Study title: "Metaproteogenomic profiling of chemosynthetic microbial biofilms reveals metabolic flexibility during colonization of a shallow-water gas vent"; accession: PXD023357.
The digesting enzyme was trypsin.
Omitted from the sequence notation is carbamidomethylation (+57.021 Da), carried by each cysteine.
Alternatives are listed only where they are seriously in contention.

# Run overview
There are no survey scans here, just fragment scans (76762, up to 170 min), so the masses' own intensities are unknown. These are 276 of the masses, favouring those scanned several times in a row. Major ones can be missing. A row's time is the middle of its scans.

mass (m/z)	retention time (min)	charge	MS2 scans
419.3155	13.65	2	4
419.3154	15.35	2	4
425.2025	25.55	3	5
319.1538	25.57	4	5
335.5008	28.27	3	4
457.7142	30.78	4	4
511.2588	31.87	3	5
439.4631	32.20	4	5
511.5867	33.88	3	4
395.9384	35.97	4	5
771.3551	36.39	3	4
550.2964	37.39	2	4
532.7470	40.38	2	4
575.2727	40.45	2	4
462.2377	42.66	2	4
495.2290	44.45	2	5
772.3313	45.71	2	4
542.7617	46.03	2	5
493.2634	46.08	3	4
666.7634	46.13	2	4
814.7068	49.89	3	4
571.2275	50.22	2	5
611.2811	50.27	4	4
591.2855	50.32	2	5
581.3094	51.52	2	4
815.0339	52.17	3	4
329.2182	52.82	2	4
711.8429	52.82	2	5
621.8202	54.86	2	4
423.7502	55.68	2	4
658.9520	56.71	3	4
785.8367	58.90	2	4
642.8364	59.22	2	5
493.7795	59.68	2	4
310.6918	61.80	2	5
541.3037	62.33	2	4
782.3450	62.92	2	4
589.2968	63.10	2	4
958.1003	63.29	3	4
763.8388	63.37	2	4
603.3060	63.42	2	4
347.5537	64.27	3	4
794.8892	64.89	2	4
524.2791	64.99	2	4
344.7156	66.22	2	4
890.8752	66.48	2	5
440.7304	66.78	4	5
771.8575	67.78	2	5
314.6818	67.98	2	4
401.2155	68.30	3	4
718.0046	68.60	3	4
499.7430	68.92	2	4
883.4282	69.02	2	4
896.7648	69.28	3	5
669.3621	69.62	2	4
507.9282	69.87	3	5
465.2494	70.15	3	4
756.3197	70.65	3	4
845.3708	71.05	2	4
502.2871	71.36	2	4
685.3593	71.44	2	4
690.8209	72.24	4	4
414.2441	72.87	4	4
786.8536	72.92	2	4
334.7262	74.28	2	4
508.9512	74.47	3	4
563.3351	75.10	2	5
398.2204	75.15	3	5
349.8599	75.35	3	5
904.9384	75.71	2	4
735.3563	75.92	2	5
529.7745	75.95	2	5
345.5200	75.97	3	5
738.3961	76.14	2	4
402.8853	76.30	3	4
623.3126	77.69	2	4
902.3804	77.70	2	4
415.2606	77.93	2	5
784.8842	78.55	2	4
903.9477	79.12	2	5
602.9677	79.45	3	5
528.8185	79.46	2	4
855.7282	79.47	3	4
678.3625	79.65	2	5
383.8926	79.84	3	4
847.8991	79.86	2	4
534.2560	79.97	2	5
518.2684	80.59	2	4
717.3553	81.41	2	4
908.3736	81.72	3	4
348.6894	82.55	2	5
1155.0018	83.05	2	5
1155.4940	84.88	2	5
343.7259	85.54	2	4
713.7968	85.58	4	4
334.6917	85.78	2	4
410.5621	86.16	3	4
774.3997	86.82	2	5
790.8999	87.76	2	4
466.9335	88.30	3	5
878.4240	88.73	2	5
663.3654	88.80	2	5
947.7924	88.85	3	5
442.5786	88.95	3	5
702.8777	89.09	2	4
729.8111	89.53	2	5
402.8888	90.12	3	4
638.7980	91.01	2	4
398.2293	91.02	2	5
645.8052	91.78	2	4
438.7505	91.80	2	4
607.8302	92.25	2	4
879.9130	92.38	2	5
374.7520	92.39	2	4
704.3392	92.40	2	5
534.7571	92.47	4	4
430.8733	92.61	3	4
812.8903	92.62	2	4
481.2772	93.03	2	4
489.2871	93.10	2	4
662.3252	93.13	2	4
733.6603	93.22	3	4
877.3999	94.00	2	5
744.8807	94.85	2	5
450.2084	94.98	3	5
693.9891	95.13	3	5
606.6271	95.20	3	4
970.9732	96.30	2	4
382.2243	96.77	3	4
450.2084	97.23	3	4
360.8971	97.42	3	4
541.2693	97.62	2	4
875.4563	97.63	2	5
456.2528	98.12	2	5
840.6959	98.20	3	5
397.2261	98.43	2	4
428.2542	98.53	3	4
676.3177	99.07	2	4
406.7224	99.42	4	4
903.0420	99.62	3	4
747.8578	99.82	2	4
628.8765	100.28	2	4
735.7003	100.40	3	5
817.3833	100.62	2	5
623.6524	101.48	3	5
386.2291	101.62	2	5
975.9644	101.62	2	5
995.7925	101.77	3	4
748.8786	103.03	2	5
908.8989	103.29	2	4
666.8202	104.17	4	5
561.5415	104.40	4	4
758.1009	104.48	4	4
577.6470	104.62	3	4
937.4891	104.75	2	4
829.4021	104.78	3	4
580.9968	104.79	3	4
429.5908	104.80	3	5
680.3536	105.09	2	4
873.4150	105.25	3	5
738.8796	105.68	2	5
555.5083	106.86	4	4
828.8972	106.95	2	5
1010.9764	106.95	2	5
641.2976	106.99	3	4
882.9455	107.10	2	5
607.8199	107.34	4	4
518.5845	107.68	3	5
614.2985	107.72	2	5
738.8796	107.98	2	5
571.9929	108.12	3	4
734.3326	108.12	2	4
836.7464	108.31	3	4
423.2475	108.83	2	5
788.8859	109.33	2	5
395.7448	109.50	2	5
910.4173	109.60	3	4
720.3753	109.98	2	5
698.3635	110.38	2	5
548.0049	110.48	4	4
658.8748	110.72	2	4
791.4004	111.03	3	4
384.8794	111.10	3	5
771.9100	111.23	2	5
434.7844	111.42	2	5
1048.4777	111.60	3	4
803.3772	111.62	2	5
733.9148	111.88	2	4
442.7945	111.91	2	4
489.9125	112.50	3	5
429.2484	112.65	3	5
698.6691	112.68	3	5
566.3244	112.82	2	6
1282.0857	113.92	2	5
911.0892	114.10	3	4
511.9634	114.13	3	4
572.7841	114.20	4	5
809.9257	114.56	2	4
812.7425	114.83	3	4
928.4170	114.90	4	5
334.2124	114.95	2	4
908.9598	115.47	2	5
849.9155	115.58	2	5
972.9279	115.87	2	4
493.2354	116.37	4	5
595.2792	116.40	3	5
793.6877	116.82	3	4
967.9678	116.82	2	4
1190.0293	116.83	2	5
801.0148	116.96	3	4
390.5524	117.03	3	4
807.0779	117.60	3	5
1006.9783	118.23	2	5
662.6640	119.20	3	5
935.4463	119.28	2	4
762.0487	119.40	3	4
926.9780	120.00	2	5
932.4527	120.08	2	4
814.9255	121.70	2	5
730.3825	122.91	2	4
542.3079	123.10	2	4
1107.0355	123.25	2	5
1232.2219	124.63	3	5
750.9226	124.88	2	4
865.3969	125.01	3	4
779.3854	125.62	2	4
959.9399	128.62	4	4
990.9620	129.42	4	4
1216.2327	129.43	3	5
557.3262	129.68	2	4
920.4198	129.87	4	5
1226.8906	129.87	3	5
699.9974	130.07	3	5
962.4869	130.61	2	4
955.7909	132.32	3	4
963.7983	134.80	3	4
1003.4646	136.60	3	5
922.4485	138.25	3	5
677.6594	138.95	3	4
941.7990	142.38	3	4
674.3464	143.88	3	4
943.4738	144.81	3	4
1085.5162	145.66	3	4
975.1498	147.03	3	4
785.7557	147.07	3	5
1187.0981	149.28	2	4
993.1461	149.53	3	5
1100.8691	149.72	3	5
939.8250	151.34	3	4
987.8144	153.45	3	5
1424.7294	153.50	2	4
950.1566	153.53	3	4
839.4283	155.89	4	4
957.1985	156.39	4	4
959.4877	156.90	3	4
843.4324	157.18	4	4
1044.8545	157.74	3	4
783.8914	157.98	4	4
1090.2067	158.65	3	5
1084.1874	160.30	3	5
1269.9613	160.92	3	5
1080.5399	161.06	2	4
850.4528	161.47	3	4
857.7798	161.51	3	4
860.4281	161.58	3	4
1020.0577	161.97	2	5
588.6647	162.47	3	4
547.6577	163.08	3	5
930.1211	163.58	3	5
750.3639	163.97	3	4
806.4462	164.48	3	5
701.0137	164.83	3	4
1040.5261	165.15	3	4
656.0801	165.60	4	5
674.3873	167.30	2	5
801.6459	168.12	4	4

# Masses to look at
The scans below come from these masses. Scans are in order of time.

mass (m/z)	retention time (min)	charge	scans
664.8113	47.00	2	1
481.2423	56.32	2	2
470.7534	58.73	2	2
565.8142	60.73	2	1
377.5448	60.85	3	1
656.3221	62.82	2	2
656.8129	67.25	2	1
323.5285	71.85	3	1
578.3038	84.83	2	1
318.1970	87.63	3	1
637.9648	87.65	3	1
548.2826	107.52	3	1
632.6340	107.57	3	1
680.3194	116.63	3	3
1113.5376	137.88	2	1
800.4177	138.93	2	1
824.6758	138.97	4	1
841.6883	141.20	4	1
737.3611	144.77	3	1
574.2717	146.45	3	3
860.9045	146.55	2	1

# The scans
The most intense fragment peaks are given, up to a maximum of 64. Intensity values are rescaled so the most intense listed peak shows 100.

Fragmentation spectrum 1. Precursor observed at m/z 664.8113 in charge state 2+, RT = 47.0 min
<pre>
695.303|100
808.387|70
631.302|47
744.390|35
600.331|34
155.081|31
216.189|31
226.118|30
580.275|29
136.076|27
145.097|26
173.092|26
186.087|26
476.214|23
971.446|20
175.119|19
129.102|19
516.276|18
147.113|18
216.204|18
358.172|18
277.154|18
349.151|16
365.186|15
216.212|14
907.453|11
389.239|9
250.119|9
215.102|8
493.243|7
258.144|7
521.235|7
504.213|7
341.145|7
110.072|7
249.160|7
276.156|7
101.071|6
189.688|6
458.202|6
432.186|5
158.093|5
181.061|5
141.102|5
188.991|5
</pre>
Putative peptide: ATANYLN(+0.98)SQM(+15.99)AK 0.99
Fragment assignments: 101.07 [immonium Q], 129.10 [y1-H2O], 136.08 [immonium Y], 145.10 [a2], 147.11 [y1], 155.08 [b2-H2O], 158.09 [int(AN-CO)], 173.09 [b2], 186.09 [int(AN)], 226.12 [b3-H2O], 249.16 [int(YL-CO)], 277.15 [int(YL)], 341.15 [b4-NH3], 349.15 [int(ANY)], 358.17 [b4], 365.19 [y3], 476.21 [y4-NH3], 493.24 [y4], 504.21 [b5-NH3], 516.28 [y5-CH4SO], 521.24 [b5], 580.28 [y5], 631.30 [y6-CH4SO], 695.30 [y6], 744.39 [y7-CH4SO], 808.39 [y7], 907.45 [y8-CH4SO], 971.45 [y8]

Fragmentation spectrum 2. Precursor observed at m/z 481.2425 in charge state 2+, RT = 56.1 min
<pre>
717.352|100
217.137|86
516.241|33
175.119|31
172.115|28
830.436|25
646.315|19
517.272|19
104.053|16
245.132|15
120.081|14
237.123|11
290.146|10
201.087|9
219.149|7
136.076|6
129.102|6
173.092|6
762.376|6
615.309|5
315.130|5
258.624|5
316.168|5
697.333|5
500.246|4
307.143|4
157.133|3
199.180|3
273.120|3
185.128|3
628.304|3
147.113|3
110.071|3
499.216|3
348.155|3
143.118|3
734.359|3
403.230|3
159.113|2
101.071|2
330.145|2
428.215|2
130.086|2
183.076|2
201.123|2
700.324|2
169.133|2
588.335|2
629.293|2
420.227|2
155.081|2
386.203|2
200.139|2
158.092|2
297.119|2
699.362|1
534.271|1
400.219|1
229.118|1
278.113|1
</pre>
Putative peptide: MLAENIDR 0.99
Fragment assignments: 104.05 [immonium M], 157.13 [int(LA-CO)], 158.09 [y1-NH3], 175.12 [y1], 185.13 [int(LA)], 201.12 [int(ID-CO)], 217.14 [a2], 229.12 [int(ID)], 245.13 [b2], 273.12 [y2-NH3], 290.15 [y2], 297.12 [int(AEN-H2O)], 315.13 [int(AEN)], 316.17 [b3], 386.20 [y3-NH3], 403.23 [y3], 428.22 [int(LAEN)], 500.25 [y4-NH3], 517.27 [y4], 628.30 [y5-H2O], 629.29 [y5-NH3], 646.32 [y5], 700.32 [y6-NH3], 717.35 [y6], 830.44 [y7]
Further peaks fit a co-eluting peptide: EAFVPEDR/2 at m/z 481.73, with 201.09 [b2], 348.16 [b3], 516.24 [y4], 615.31 [y5], 762.38 [y6]

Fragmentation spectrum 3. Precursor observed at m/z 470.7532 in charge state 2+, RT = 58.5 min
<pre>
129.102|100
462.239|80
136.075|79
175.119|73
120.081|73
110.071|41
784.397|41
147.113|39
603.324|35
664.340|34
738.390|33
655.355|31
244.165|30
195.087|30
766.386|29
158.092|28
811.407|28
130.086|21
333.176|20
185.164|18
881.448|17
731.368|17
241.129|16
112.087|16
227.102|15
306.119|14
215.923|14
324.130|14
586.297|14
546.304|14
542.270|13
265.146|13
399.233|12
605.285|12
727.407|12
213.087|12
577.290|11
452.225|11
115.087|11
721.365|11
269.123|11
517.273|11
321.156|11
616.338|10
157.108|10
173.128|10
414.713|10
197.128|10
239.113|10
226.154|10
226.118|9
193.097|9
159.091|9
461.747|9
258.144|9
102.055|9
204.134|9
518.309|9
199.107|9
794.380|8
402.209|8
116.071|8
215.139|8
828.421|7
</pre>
Putative peptide: REIFGYR 0.99
Fragment assignments: 102.06 [immonium E], 112.09 [immonium R-NH3], 120.08 [immonium F], 136.08 [immonium Y], 157.11 [y1-H2O], 158.09 [y1-NH3], 175.12 [y1], 269.12 [b2-NH3], 321.16 [y2-NH3], 399.23 [b3], 461.75 [p-H2O++], 462.24 [p-NH3++], 518.31 [a4], 542.27 [y4], 546.30 [b4], 586.30 [b5-NH3], 603.32 [b5], 655.36 [y5], 738.39 [a6], 766.39 [b6], 784.40 [y6]

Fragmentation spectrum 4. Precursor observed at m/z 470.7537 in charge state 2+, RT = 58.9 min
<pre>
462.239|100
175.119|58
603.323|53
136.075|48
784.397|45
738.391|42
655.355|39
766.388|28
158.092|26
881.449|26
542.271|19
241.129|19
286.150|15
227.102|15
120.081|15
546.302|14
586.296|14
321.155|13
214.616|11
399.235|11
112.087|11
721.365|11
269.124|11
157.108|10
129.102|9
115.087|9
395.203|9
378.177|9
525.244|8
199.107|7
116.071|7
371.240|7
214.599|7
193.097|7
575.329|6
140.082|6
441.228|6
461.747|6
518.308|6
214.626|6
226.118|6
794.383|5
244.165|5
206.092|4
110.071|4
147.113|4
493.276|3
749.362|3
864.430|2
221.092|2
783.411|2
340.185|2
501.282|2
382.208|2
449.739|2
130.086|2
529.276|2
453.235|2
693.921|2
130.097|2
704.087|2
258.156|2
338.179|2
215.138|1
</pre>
The same precursor as scan 3 and at about the same time. The peaks in common include that scan's b3, b4, b5, b6, y1, y4, y5 and y6.
Putative peptide: REIFGYR 0.99
Fragment assignments: 112.09 [immonium R-NH3], 120.08 [immonium F], 136.08 [immonium Y], 157.11 [y1-H2O], 158.09 [y1-NH3], 175.12 [y1], 193.10 [int(GY-CO)], 221.09 [int(GY)], 258.16 [a2], 269.12 [b2-NH3], 286.15 [b2], 321.16 [y2-NH3], 338.18 [y2], 371.24 [a3], 378.18 [y3-NH3], 382.21 [b3-NH3], 395.20 [y3], 399.24 [b3], 461.75 [p-H2O++], 462.24 [p-NH3++], 518.31 [a4], 525.24 [y4-NH3], 529.28 [b4-NH3], 542.27 [y4], 546.30 [b4], 575.33 [a5], 586.30 [b5-NH3], 603.32 [b5], 655.36 [y5], 738.39 [a6], 749.36 [b6-NH3], 766.39 [b6], 784.40 [y6]

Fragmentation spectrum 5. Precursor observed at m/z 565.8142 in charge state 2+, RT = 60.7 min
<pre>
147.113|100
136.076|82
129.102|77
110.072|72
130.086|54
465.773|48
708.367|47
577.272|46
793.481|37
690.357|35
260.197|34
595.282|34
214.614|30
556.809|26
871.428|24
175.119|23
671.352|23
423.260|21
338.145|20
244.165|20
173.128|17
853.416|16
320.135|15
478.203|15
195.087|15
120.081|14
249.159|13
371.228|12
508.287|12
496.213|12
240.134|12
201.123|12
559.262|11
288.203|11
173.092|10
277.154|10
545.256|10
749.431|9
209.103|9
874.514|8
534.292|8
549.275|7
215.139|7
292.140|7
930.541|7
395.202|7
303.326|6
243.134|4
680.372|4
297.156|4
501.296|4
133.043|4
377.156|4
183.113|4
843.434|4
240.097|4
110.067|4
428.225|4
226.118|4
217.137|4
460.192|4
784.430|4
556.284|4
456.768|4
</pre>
Putative peptide: EAHGTVIYIK 0.99
Fragment assignments: 110.07 [immonium H], 129.10 [y1-H2O], 130.09 [y1-NH3], 136.08 [immonium Y], 147.11 [y1], 173.09 [a2], 173.13 [int(TV-CO)], 183.11 [int(TV-H2O)], 195.09 [int(HG)], 201.12 [int(TV)], 209.10 [int(AH)], 249.16 [int(IY-CO)], 260.20 [y2], 277.15 [int(IY)], 320.14 [b3-H2O], 338.15 [b3], 371.23 [int(GTVI)], 377.16 [b4-H2O], 395.20 [int(HGTV)], 423.26 [y3], 456.77 [y8-H2O++], 465.77 [y8++], 478.20 [b5-H2O], 496.21 [b5], 501.30 [y9++], 556.81 [p-H2O++], 577.27 [b6-H2O], 595.28 [b6], 680.37 [a7], 690.36 [b7-H2O], 708.37 [b7], 793.48 [y7], 843.43 [a8], 853.42 [b8-H2O], 871.43 [b8], 930.54 [y8]

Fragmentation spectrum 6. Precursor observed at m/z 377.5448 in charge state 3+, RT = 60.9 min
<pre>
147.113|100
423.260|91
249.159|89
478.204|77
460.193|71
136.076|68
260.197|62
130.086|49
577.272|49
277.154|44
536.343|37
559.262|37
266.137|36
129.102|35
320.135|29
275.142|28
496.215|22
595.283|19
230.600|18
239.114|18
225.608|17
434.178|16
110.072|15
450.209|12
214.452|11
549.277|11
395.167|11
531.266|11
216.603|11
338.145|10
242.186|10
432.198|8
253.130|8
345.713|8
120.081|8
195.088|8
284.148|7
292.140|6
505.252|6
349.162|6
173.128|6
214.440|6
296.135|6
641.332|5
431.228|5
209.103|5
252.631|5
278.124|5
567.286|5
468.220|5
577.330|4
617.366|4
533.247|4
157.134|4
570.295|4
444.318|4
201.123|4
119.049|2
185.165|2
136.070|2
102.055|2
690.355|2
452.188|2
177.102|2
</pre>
The same neutral mass as scan 5, in a different charge state and at about the same time. Recurring here: scan 5's b3, b5, b6, y1, y2 and y3.
Putative peptide: EAHGTVIYIK 0.99
Fragment assignments: 102.06 [a1], 110.07 [immonium H], 129.10 [y1-H2O], 130.09 [y1-NH3], 136.08 [immonium Y], 147.11 [y1], 173.13 [int(TV-CO)], 195.09 [int(HG)], 201.12 [int(TV)], 209.10 [int(AH)], 242.19 [y2-H2O], 249.16 [int(IY-CO)], 260.20 [y2], 277.15 [int(IY)], 278.12 [int(HGT-H2O)], 296.14 [int(HGT)], 320.14 [b3-H2O], 338.15 [b3], 395.17 [b4], 423.26 [y3], 468.22 [a5], 478.20 [b5-H2O], 496.22 [b5], 536.34 [y4], 567.29 [a6], 577.27 [b6-H2O], 595.28 [b6], 690.36 [b7-H2O]

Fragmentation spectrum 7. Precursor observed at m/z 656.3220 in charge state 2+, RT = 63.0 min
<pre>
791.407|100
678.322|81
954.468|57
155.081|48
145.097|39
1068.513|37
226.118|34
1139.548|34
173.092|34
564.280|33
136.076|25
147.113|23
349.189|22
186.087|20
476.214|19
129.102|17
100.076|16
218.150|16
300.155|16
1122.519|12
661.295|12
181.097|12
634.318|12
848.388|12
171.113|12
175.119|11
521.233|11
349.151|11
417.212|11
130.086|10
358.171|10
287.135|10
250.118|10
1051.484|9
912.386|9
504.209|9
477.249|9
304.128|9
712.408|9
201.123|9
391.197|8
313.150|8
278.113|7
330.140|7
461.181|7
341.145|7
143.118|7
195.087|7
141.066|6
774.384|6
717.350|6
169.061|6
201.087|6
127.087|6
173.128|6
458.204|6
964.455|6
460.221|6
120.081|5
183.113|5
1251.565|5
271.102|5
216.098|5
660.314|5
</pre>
Relative to scan 1, the neutral mass is about 16.98 Da lighter. Shared peaks include that scan's b2, b4, b5 and y1. Moved by the same mass: scan 1's y6 to 678.32, y7 to 791.41, y8 to 954.47.
Putative peptide: ATANYLNSQMAK 0.99
Fragment assignments: 129.10 [y1-H2O], 130.09 [y1-NH3], 136.08 [immonium Y], 145.10 [a2], 147.11 [y1], 155.08 [b2-H2O], 173.09 [b2], 186.09 [int(AN)], 201.12 [y2-NH3], 216.10 [int(SQ)], 218.15 [y2], 226.12 [b3-H2O], 250.12 [int(NY-CO)], 278.11 [int(NY)], 287.14 [int(TAN)], 330.14 [int(NSQ)], 341.15 [b4-NH3], 349.15 [int(ANY)], 349.19 [y3], 358.17 [b4], 391.20 [int(NYL)], 460.22 [y4-NH3], 461.18 [int(NSQM)], 477.25 [y4], 504.21 [b5-NH3], 521.23 [b5], 564.28 [y5], 634.32 [b6], 660.31 [y6-H2O], 661.30 [y6-NH3], 678.32 [y6], 774.38 [y7-NH3], 791.41 [y7], 954.47 [y8], 1051.48 [y9-NH3], 1068.51 [y9], 1122.52 [y10-NH3], 1139.55 [y10]

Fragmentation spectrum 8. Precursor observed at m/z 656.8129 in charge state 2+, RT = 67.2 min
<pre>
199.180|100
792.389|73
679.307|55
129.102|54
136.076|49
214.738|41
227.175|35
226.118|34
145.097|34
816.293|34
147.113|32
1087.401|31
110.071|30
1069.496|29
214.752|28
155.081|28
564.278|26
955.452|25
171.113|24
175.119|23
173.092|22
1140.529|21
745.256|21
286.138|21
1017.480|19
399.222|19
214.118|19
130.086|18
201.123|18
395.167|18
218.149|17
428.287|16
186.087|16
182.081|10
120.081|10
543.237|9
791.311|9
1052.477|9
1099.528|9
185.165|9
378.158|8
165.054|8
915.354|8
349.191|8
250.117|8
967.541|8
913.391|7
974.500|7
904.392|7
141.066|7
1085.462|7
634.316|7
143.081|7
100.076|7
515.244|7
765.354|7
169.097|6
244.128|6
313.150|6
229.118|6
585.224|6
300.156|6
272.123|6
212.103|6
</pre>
Compared with scan 7, this peptide measures about 0.98 Da heavier. The peaks in common include scan 7's b2, b6, y1, y2, y3 and y5. Shifted by that mass: scan 7's y6 to 679.31, y7 to 792.39, y8 to 955.45, y9 to 1069.50, y10 to 1140.53.
Putative peptide: ATANYLN(+0.98)SQMAK 0.98
Fragment assignments: 129.10 [y1-H2O], 130.09 [y1-NH3], 136.08 [immonium Y], 145.10 [a2], 147.11 [y1], 155.08 [b2-H2O], 173.09 [b2], 186.09 [int(AN)], 201.12 [y2-NH3], 218.15 [y2], 226.12 [b3-H2O], 229.12 [int(LN(+0.98))], 244.13 [b3], 349.19 [y3], 564.28 [y5], 634.32 [b6], 679.31 [y6], 792.39 [y7], 955.45 [y8], 1052.48 [y9-NH3], 1069.50 [y9], 1140.53 [y10]

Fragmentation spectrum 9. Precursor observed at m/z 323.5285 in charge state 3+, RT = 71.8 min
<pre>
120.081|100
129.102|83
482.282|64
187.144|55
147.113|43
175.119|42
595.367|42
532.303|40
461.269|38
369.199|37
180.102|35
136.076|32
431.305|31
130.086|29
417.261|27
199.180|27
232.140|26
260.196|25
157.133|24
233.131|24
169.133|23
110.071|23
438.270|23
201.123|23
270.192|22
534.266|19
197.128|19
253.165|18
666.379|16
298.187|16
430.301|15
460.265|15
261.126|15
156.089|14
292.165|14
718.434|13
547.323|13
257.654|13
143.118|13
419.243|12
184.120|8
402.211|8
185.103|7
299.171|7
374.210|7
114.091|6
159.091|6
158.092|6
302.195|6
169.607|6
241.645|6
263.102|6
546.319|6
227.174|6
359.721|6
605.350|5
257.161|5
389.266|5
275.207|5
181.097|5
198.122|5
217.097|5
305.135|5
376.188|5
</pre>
Putative peptide: LM(+15.99)IILHGR 0.99
Fragment assignments: 110.07 [immonium H], 158.09 [y1-NH3], 175.12 [y1], 185.10 [y3++], 197.13 [b2-CH4SO], 232.14 [y2], 233.13 [a2], 241.65 [y4++], 261.13 [b2], 298.19 [y5++], 302.20 [p-CH4SO+++], 369.20 [y3], 374.21 [b3], 482.28 [y4], 595.37 [y5]

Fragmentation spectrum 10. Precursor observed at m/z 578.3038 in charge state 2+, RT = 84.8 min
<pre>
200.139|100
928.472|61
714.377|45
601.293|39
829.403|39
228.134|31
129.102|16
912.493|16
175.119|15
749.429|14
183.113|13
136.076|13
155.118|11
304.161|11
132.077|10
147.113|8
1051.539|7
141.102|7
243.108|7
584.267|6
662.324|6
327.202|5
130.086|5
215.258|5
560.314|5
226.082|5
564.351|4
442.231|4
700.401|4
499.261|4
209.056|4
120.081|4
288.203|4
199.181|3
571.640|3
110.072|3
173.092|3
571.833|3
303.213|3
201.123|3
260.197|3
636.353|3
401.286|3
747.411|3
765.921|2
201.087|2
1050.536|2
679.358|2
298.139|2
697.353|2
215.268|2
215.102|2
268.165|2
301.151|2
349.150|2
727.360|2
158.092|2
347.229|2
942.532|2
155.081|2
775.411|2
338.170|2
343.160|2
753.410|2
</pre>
Putative peptide: NIVDLPAEER 0.99
Fragment assignments: 158.09 [y1-NH3], 173.09 [int(AE-CO)], 175.12 [y1], 200.14 [a2], 201.09 [int(AE)], 215.10 [int(VD)], 228.13 [b2], 298.14 [int(PAE)], 301.15 [y5++], 304.16 [y2], 327.20 [b3], 442.23 [b4], 584.27 [y5-NH3], 601.29 [y5], 697.35 [y6-NH3], 714.38 [y6], 829.40 [y7], 928.47 [y8]

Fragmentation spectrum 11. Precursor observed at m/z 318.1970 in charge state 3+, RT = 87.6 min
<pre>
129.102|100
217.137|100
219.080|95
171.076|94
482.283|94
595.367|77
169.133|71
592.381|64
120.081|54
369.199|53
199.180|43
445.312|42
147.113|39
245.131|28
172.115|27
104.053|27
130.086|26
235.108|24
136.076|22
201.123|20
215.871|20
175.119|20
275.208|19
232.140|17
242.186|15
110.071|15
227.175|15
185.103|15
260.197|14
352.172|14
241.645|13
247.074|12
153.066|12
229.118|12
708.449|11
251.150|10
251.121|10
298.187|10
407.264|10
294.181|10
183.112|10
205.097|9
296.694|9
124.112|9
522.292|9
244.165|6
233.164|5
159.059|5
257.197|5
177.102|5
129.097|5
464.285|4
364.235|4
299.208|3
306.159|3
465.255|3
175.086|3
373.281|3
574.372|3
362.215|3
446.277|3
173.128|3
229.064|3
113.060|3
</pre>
Against scan 9, this peptide measures about 15.99 Da lighter. The peaks in common include scan 9's y1, y2, y3, y3++, y4, y4++, y5 and y5++. Moved by the same mass: scan 9's b2 to 245.13.
Putative peptide: LMIILHGR 0.99
Fragment assignments: 104.05 [immonium M], 110.07 [immonium H], 175.12 [y1], 185.10 [y3++], 217.14 [a2], 232.14 [y2], 241.65 [y4++], 245.13 [b2], 298.19 [y5++], 352.17 [y3-NH3], 364.24 [int(ILH)], 369.20 [y3], 465.26 [y4-NH3], 482.28 [y4], 595.37 [y5], 708.45 [y6]

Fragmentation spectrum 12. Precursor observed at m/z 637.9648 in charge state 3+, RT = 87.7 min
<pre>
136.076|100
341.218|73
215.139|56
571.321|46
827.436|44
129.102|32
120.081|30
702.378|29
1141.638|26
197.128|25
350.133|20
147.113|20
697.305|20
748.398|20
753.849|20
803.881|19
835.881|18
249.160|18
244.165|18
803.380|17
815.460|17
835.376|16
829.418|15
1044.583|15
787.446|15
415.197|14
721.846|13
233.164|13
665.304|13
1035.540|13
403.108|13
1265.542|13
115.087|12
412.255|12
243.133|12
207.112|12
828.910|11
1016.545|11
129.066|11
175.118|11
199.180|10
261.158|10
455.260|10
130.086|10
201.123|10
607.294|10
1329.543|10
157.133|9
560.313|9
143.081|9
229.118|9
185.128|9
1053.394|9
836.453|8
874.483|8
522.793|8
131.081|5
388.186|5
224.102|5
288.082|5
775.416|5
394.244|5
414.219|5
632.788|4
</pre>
Putative peptide: EIYIERDDFM(+15.99)ENPPK 0.99
Fragment assignments: 120.08 [immonium F], 129.10 [y1-H2O], 130.09 [y1-NH3], 136.08 [immonium Y], 147.11 [y1], 215.14 [a2], 243.13 [b2], 244.17 [y2], 341.22 [y3], 388.19 [b3-H2O], 455.26 [y4], 632.79 [y10++], 665.30 [y11-CH4SO++], 697.31 [y11++], 721.85 [y12-CH4SO++], 753.85 [y12++], 803.38 [y13-CH4SO++], 803.88 [y13-CH4SO++ 13C], 835.38 [y13++], 835.88 [y13++ 13C]

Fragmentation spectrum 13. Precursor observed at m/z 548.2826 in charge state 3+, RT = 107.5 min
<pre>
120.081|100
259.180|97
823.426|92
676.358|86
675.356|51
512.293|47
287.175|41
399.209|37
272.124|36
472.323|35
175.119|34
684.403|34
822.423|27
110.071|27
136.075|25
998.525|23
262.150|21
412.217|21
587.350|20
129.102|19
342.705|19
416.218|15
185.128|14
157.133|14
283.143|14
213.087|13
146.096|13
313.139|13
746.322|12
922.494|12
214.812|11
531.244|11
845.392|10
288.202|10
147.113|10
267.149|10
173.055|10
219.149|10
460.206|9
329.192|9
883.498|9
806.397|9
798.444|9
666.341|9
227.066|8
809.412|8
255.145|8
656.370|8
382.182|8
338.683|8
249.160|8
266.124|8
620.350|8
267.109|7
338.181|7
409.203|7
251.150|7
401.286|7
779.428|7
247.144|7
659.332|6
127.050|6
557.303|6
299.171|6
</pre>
Putative peptide: FFE(+14.02)HNGVNPDAIIR 0.80; else another sequence or form 0.20
Fragment assignments: 110.07 [immonium H], 120.08 [immonium F], 175.12 [y1], 267.15 [a2], 288.20 [y2], 342.71 [y6++], 401.29 [y3], 472.32 [y4], 587.35 [y5], 666.34 [y12-NH3++], 684.40 [y6], 746.32 [b6], 798.44 [y7], 845.39 [b7]

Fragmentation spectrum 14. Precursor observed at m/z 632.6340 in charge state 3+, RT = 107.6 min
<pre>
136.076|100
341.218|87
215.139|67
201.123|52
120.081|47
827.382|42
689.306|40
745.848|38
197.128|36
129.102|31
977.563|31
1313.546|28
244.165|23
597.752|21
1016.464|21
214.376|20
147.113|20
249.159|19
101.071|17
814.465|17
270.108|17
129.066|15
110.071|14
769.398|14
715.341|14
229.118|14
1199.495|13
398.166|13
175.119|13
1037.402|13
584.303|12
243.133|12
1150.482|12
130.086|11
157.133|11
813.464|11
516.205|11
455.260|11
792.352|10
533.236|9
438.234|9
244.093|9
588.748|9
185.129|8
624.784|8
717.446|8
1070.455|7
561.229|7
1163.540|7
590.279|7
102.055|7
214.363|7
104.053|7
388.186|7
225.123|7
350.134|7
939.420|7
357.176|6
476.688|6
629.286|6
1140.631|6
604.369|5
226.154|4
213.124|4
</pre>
Against scan 12, the neutral mass is about 15.99 Da lighter. The peaks in common include scan 12's b2, y1, y2, y3 and y4. Moved by the same mass, divided by the ion's charge: that scan's y10++ to 624.78, y11++ to 689.31, y12++ to 745.85, y13++ to 827.38.
Putative peptide: EIYIERDDFMENPPK 0.99
Fragment assignments: 102.06 [a1], 104.05 [immonium M], 120.08 [immonium F], 129.10 [y1-H2O], 130.09 [y1-NH3], 136.08 [immonium Y], 147.11 [y1], 215.14 [a2], 225.12 [b2-H2O], 226.15 [y2-H2O], 243.13 [b2], 244.09 [int(EN)], 244.17 [y2], 341.22 [y3], 388.19 [b3-H2O], 438.23 [y4-NH3], 455.26 [y4], 516.21 [int(ERDD)], 584.30 [y5], 624.78 [y10++], 689.31 [y11++], 715.34 [y6], 745.85 [y12++], 827.38 [y13++], 1016.46 [b8-H2O], 1163.54 [b9-H2O]

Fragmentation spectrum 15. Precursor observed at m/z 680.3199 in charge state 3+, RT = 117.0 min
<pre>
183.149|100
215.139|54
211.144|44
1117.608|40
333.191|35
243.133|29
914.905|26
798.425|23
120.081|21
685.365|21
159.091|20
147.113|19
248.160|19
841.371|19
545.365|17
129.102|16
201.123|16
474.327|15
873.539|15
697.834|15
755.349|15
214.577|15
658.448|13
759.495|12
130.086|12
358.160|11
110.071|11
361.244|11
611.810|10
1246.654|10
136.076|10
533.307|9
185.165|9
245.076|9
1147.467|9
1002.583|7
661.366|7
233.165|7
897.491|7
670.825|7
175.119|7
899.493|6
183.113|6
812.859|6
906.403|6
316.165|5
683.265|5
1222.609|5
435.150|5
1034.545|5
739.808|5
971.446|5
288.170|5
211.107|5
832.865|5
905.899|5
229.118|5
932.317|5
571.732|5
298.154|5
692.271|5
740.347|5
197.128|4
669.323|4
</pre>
Putative peptide: no peptide assigned

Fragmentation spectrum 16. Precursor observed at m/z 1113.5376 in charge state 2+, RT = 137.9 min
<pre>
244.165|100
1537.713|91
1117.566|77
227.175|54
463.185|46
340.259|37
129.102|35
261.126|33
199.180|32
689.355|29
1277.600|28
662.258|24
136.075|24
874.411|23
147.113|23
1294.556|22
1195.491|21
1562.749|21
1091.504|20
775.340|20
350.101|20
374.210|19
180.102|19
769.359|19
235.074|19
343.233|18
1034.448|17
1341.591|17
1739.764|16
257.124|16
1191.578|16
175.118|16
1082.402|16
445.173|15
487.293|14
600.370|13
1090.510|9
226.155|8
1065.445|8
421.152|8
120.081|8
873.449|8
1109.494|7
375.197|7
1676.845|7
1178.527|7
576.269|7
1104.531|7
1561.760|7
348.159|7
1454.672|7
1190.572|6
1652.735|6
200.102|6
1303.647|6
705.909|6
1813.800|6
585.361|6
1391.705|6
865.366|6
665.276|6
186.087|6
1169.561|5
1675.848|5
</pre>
Putative peptide: ILLM(+15.99)SDP(+15.99)FCPFCQEIVPK 0.75; else another sequence or form 0.25
Fragment assignments: 120.08 [immonium F], 129.10 [y1-H2O], 147.11 [y1], 199.18 [a2], 226.16 [y2-H2O], 227.18 [b2], 235.07 [int(M(+15.99)S)], 244.17 [y2], 261.13 [int(LM(+15.99))], 340.26 [b3], 343.23 [y3], 348.16 [int(LM(+15.99)S)], 350.10 [int(M(+15.99)SD)], 374.21 [int(LLM(+15.99))], 421.15 [int(P(+15.99)FC)], 463.19 [int(LM(+15.99)SD)], 487.29 [b4], 585.36 [y5], 662.26 [int(PFCQE)], 665.28 [int(P(+15.99)FCPF)], 689.36 [b6], 769.36 [y12++], 775.34 [int(PFCQEI)], 873.45 [y7], 1104.53 [p-H2O++], 1109.49 [b9], 1117.57 [y9], 1277.60 [y10], 1537.71 [y12], 1652.74 [y13], 1739.76 [y14]

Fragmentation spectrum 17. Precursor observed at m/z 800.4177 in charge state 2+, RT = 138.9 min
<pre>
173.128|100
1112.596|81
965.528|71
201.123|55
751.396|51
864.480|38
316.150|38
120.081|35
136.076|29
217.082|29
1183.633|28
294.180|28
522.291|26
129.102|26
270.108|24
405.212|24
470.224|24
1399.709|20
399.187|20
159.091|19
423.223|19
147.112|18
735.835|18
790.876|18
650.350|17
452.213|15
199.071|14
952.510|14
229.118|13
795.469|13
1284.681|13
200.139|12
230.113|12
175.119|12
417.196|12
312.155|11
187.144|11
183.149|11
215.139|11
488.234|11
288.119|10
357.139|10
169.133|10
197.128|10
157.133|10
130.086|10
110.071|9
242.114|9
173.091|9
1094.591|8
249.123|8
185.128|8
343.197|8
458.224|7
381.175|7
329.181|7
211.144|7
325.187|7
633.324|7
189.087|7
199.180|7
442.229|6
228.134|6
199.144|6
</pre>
Putative peptide: no confident match

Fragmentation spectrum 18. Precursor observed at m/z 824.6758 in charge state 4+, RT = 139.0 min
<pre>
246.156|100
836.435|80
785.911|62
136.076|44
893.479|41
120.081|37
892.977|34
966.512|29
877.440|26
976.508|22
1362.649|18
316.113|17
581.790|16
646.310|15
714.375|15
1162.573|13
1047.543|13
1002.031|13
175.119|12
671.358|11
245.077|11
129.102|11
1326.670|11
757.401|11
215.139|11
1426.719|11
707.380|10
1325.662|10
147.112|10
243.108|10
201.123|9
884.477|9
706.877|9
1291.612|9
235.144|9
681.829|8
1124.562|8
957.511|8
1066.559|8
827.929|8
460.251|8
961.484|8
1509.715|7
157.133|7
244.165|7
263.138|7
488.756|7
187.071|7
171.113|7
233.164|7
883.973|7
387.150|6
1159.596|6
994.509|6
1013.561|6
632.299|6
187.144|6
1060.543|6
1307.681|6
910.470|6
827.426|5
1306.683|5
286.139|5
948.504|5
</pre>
Putative peptide: VTREEVYVADEVFLTGTAAEITPVKDVDAR with an M+2 precursor 0.90
Fragment assignments: 120.08 [immonium F], 136.08 [immonium Y], 175.12 [y1], 201.12 [b2], 246.16 [y2], 286.14 [int(VAD)], 316.11 [int(ADE)], 460.25 [y4], 488.76 [b8++], 581.79 [b10++], 646.31 [b11++], 714.38 [b6], 877.44 [b7], 976.51 [b8], 1047.54 [b9], 1066.56 [y20++], 1159.60 [y22++], 1162.57 [b10], 1291.61 [b11]

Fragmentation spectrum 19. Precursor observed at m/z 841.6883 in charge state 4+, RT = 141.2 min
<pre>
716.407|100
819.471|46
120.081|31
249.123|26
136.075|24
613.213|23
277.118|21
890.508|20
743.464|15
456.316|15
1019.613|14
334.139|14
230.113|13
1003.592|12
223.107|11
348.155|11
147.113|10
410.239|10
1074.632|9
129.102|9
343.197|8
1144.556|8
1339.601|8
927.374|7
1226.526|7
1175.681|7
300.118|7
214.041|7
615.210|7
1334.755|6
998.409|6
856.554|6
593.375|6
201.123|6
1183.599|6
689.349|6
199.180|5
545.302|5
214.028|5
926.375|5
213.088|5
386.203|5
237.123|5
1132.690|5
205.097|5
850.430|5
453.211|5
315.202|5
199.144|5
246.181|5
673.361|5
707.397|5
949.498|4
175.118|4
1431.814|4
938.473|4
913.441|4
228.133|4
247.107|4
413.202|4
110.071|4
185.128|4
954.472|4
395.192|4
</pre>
Putative peptide: FEGFEVFTTRPDTIQGVTYTALAPEHPIVK 0.90
Fragment assignments: 110.07 [immonium H], 120.08 [immonium F], 129.10 [y1-H2O], 136.08 [immonium Y], 147.11 [y1], 185.13 [int(AL)], 201.12 [int(VT)], 205.10 [int(GF)], 213.09 [int(PD)], 246.18 [y2], 249.12 [a2], 277.12 [b2], 334.14 [b3], 343.20 [int(TIQ)], 386.20 [int(QGVT)], 410.24 [y7++], 456.32 [y4], 593.38 [y5], 673.36 [int(PEHPIV)], 819.47 [y7], 890.51 [y8], 913.44 [b16++], 1003.59 [y9], 1074.63 [y10], 1175.68 [y11]

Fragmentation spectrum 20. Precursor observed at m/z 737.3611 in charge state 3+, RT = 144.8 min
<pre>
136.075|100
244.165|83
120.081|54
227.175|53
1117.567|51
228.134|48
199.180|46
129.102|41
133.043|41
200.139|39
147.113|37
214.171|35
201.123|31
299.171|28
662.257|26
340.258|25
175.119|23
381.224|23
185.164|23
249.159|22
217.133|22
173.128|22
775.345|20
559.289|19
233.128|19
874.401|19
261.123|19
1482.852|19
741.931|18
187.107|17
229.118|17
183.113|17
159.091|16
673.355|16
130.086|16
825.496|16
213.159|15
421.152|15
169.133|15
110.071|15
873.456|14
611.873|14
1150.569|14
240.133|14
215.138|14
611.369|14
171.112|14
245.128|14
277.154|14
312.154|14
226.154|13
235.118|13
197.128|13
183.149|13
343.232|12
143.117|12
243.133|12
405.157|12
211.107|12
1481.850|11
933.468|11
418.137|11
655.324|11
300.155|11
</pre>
Putative peptide: ILLM(+15.99)SDPFCPFCQEIVPK 0.90
Fragment assignments: 120.08 [immonium F], 129.10 [y1-H2O], 130.09 [y1-NH3], 133.04 [immonium C(cam)], 147.11 [y1], 199.18 [a2], 226.15 [y2-H2O], 227.18 [b2], 244.17 [y2], 340.26 [b3], 343.23 [y3], 405.16 [int(PFC)], 418.14 [int(CQE)], 559.29 [y9++], 662.26 [int(PFCQE)], 775.35 [int(PFCQEI)], 933.47 [b8], 1117.57 [y9]

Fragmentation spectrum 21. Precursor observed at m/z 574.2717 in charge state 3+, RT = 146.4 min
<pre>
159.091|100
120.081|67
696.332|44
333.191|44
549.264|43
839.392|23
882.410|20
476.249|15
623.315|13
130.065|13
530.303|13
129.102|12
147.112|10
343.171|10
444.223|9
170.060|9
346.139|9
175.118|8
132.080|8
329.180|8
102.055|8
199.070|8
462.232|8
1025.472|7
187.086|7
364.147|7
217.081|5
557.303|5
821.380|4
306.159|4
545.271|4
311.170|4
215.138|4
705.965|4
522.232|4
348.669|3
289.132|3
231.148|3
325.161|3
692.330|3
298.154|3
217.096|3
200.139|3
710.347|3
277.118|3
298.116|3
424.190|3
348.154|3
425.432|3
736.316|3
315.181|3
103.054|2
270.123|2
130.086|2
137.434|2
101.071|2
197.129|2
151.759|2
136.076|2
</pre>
Putative peptide: none found

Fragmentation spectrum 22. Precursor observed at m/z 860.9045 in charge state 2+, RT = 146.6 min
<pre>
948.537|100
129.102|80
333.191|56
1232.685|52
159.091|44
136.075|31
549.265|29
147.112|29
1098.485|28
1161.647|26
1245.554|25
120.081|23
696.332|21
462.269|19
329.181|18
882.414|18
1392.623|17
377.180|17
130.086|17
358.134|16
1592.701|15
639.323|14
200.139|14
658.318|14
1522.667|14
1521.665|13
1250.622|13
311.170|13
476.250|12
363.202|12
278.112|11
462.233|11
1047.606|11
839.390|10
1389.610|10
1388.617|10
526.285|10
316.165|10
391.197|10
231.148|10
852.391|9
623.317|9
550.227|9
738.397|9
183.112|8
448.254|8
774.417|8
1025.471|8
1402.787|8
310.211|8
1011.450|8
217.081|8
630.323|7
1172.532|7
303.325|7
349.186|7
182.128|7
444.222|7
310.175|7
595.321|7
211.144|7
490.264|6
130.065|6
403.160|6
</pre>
Putative peptide: unassigned

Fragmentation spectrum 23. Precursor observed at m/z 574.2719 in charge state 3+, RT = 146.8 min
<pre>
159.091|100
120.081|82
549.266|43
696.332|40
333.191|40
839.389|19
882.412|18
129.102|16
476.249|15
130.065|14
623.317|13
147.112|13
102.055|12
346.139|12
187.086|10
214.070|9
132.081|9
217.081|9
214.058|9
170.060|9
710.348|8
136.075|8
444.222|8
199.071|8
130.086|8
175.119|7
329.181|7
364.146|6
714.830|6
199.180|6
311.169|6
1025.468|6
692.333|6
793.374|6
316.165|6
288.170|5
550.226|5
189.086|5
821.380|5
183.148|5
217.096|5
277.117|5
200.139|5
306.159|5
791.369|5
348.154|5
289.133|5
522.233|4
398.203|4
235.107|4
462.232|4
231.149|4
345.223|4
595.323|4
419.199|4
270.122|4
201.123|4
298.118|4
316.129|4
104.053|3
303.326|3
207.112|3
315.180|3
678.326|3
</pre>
Putative peptide: not identified

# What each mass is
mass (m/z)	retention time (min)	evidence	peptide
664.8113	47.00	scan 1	ATANYLN(+0.98)SQM(+15.99)AK
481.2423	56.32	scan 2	MLAENIDR
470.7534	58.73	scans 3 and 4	REIFGYR
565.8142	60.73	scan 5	EAHGTVIYIK
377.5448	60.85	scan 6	EAHGTVIYIK
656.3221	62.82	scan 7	ATANYLNSQMAK
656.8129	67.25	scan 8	ATANYLN(+0.98)SQMAK
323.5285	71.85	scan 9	LM(+15.99)IILHGR
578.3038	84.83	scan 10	NIVDLPAEER
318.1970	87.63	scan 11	LMIILHGR
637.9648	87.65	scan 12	EIYIERDDFM(+15.99)ENPPK
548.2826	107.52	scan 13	FFE(+14.02)HNGVNPDAIIR (uncertain)
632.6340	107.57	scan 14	EIYIERDDFMENPPK
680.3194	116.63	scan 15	unlabelled
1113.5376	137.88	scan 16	ILLM(+15.99)SDP(+15.99)FCPFCQEIVPK (uncertain)
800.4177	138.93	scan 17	unlabelled
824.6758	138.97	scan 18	VTREEVYVADEVFLTGTAAEITPVKDVDAR with an M+2 precursor
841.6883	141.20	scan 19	FEGFEVFTTRPDTIQGVTYTALAPEHPIVK
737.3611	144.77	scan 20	ILLM(+15.99)SDPFCPFCQEIVPK
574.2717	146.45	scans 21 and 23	unlabelled
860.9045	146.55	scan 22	unlabelled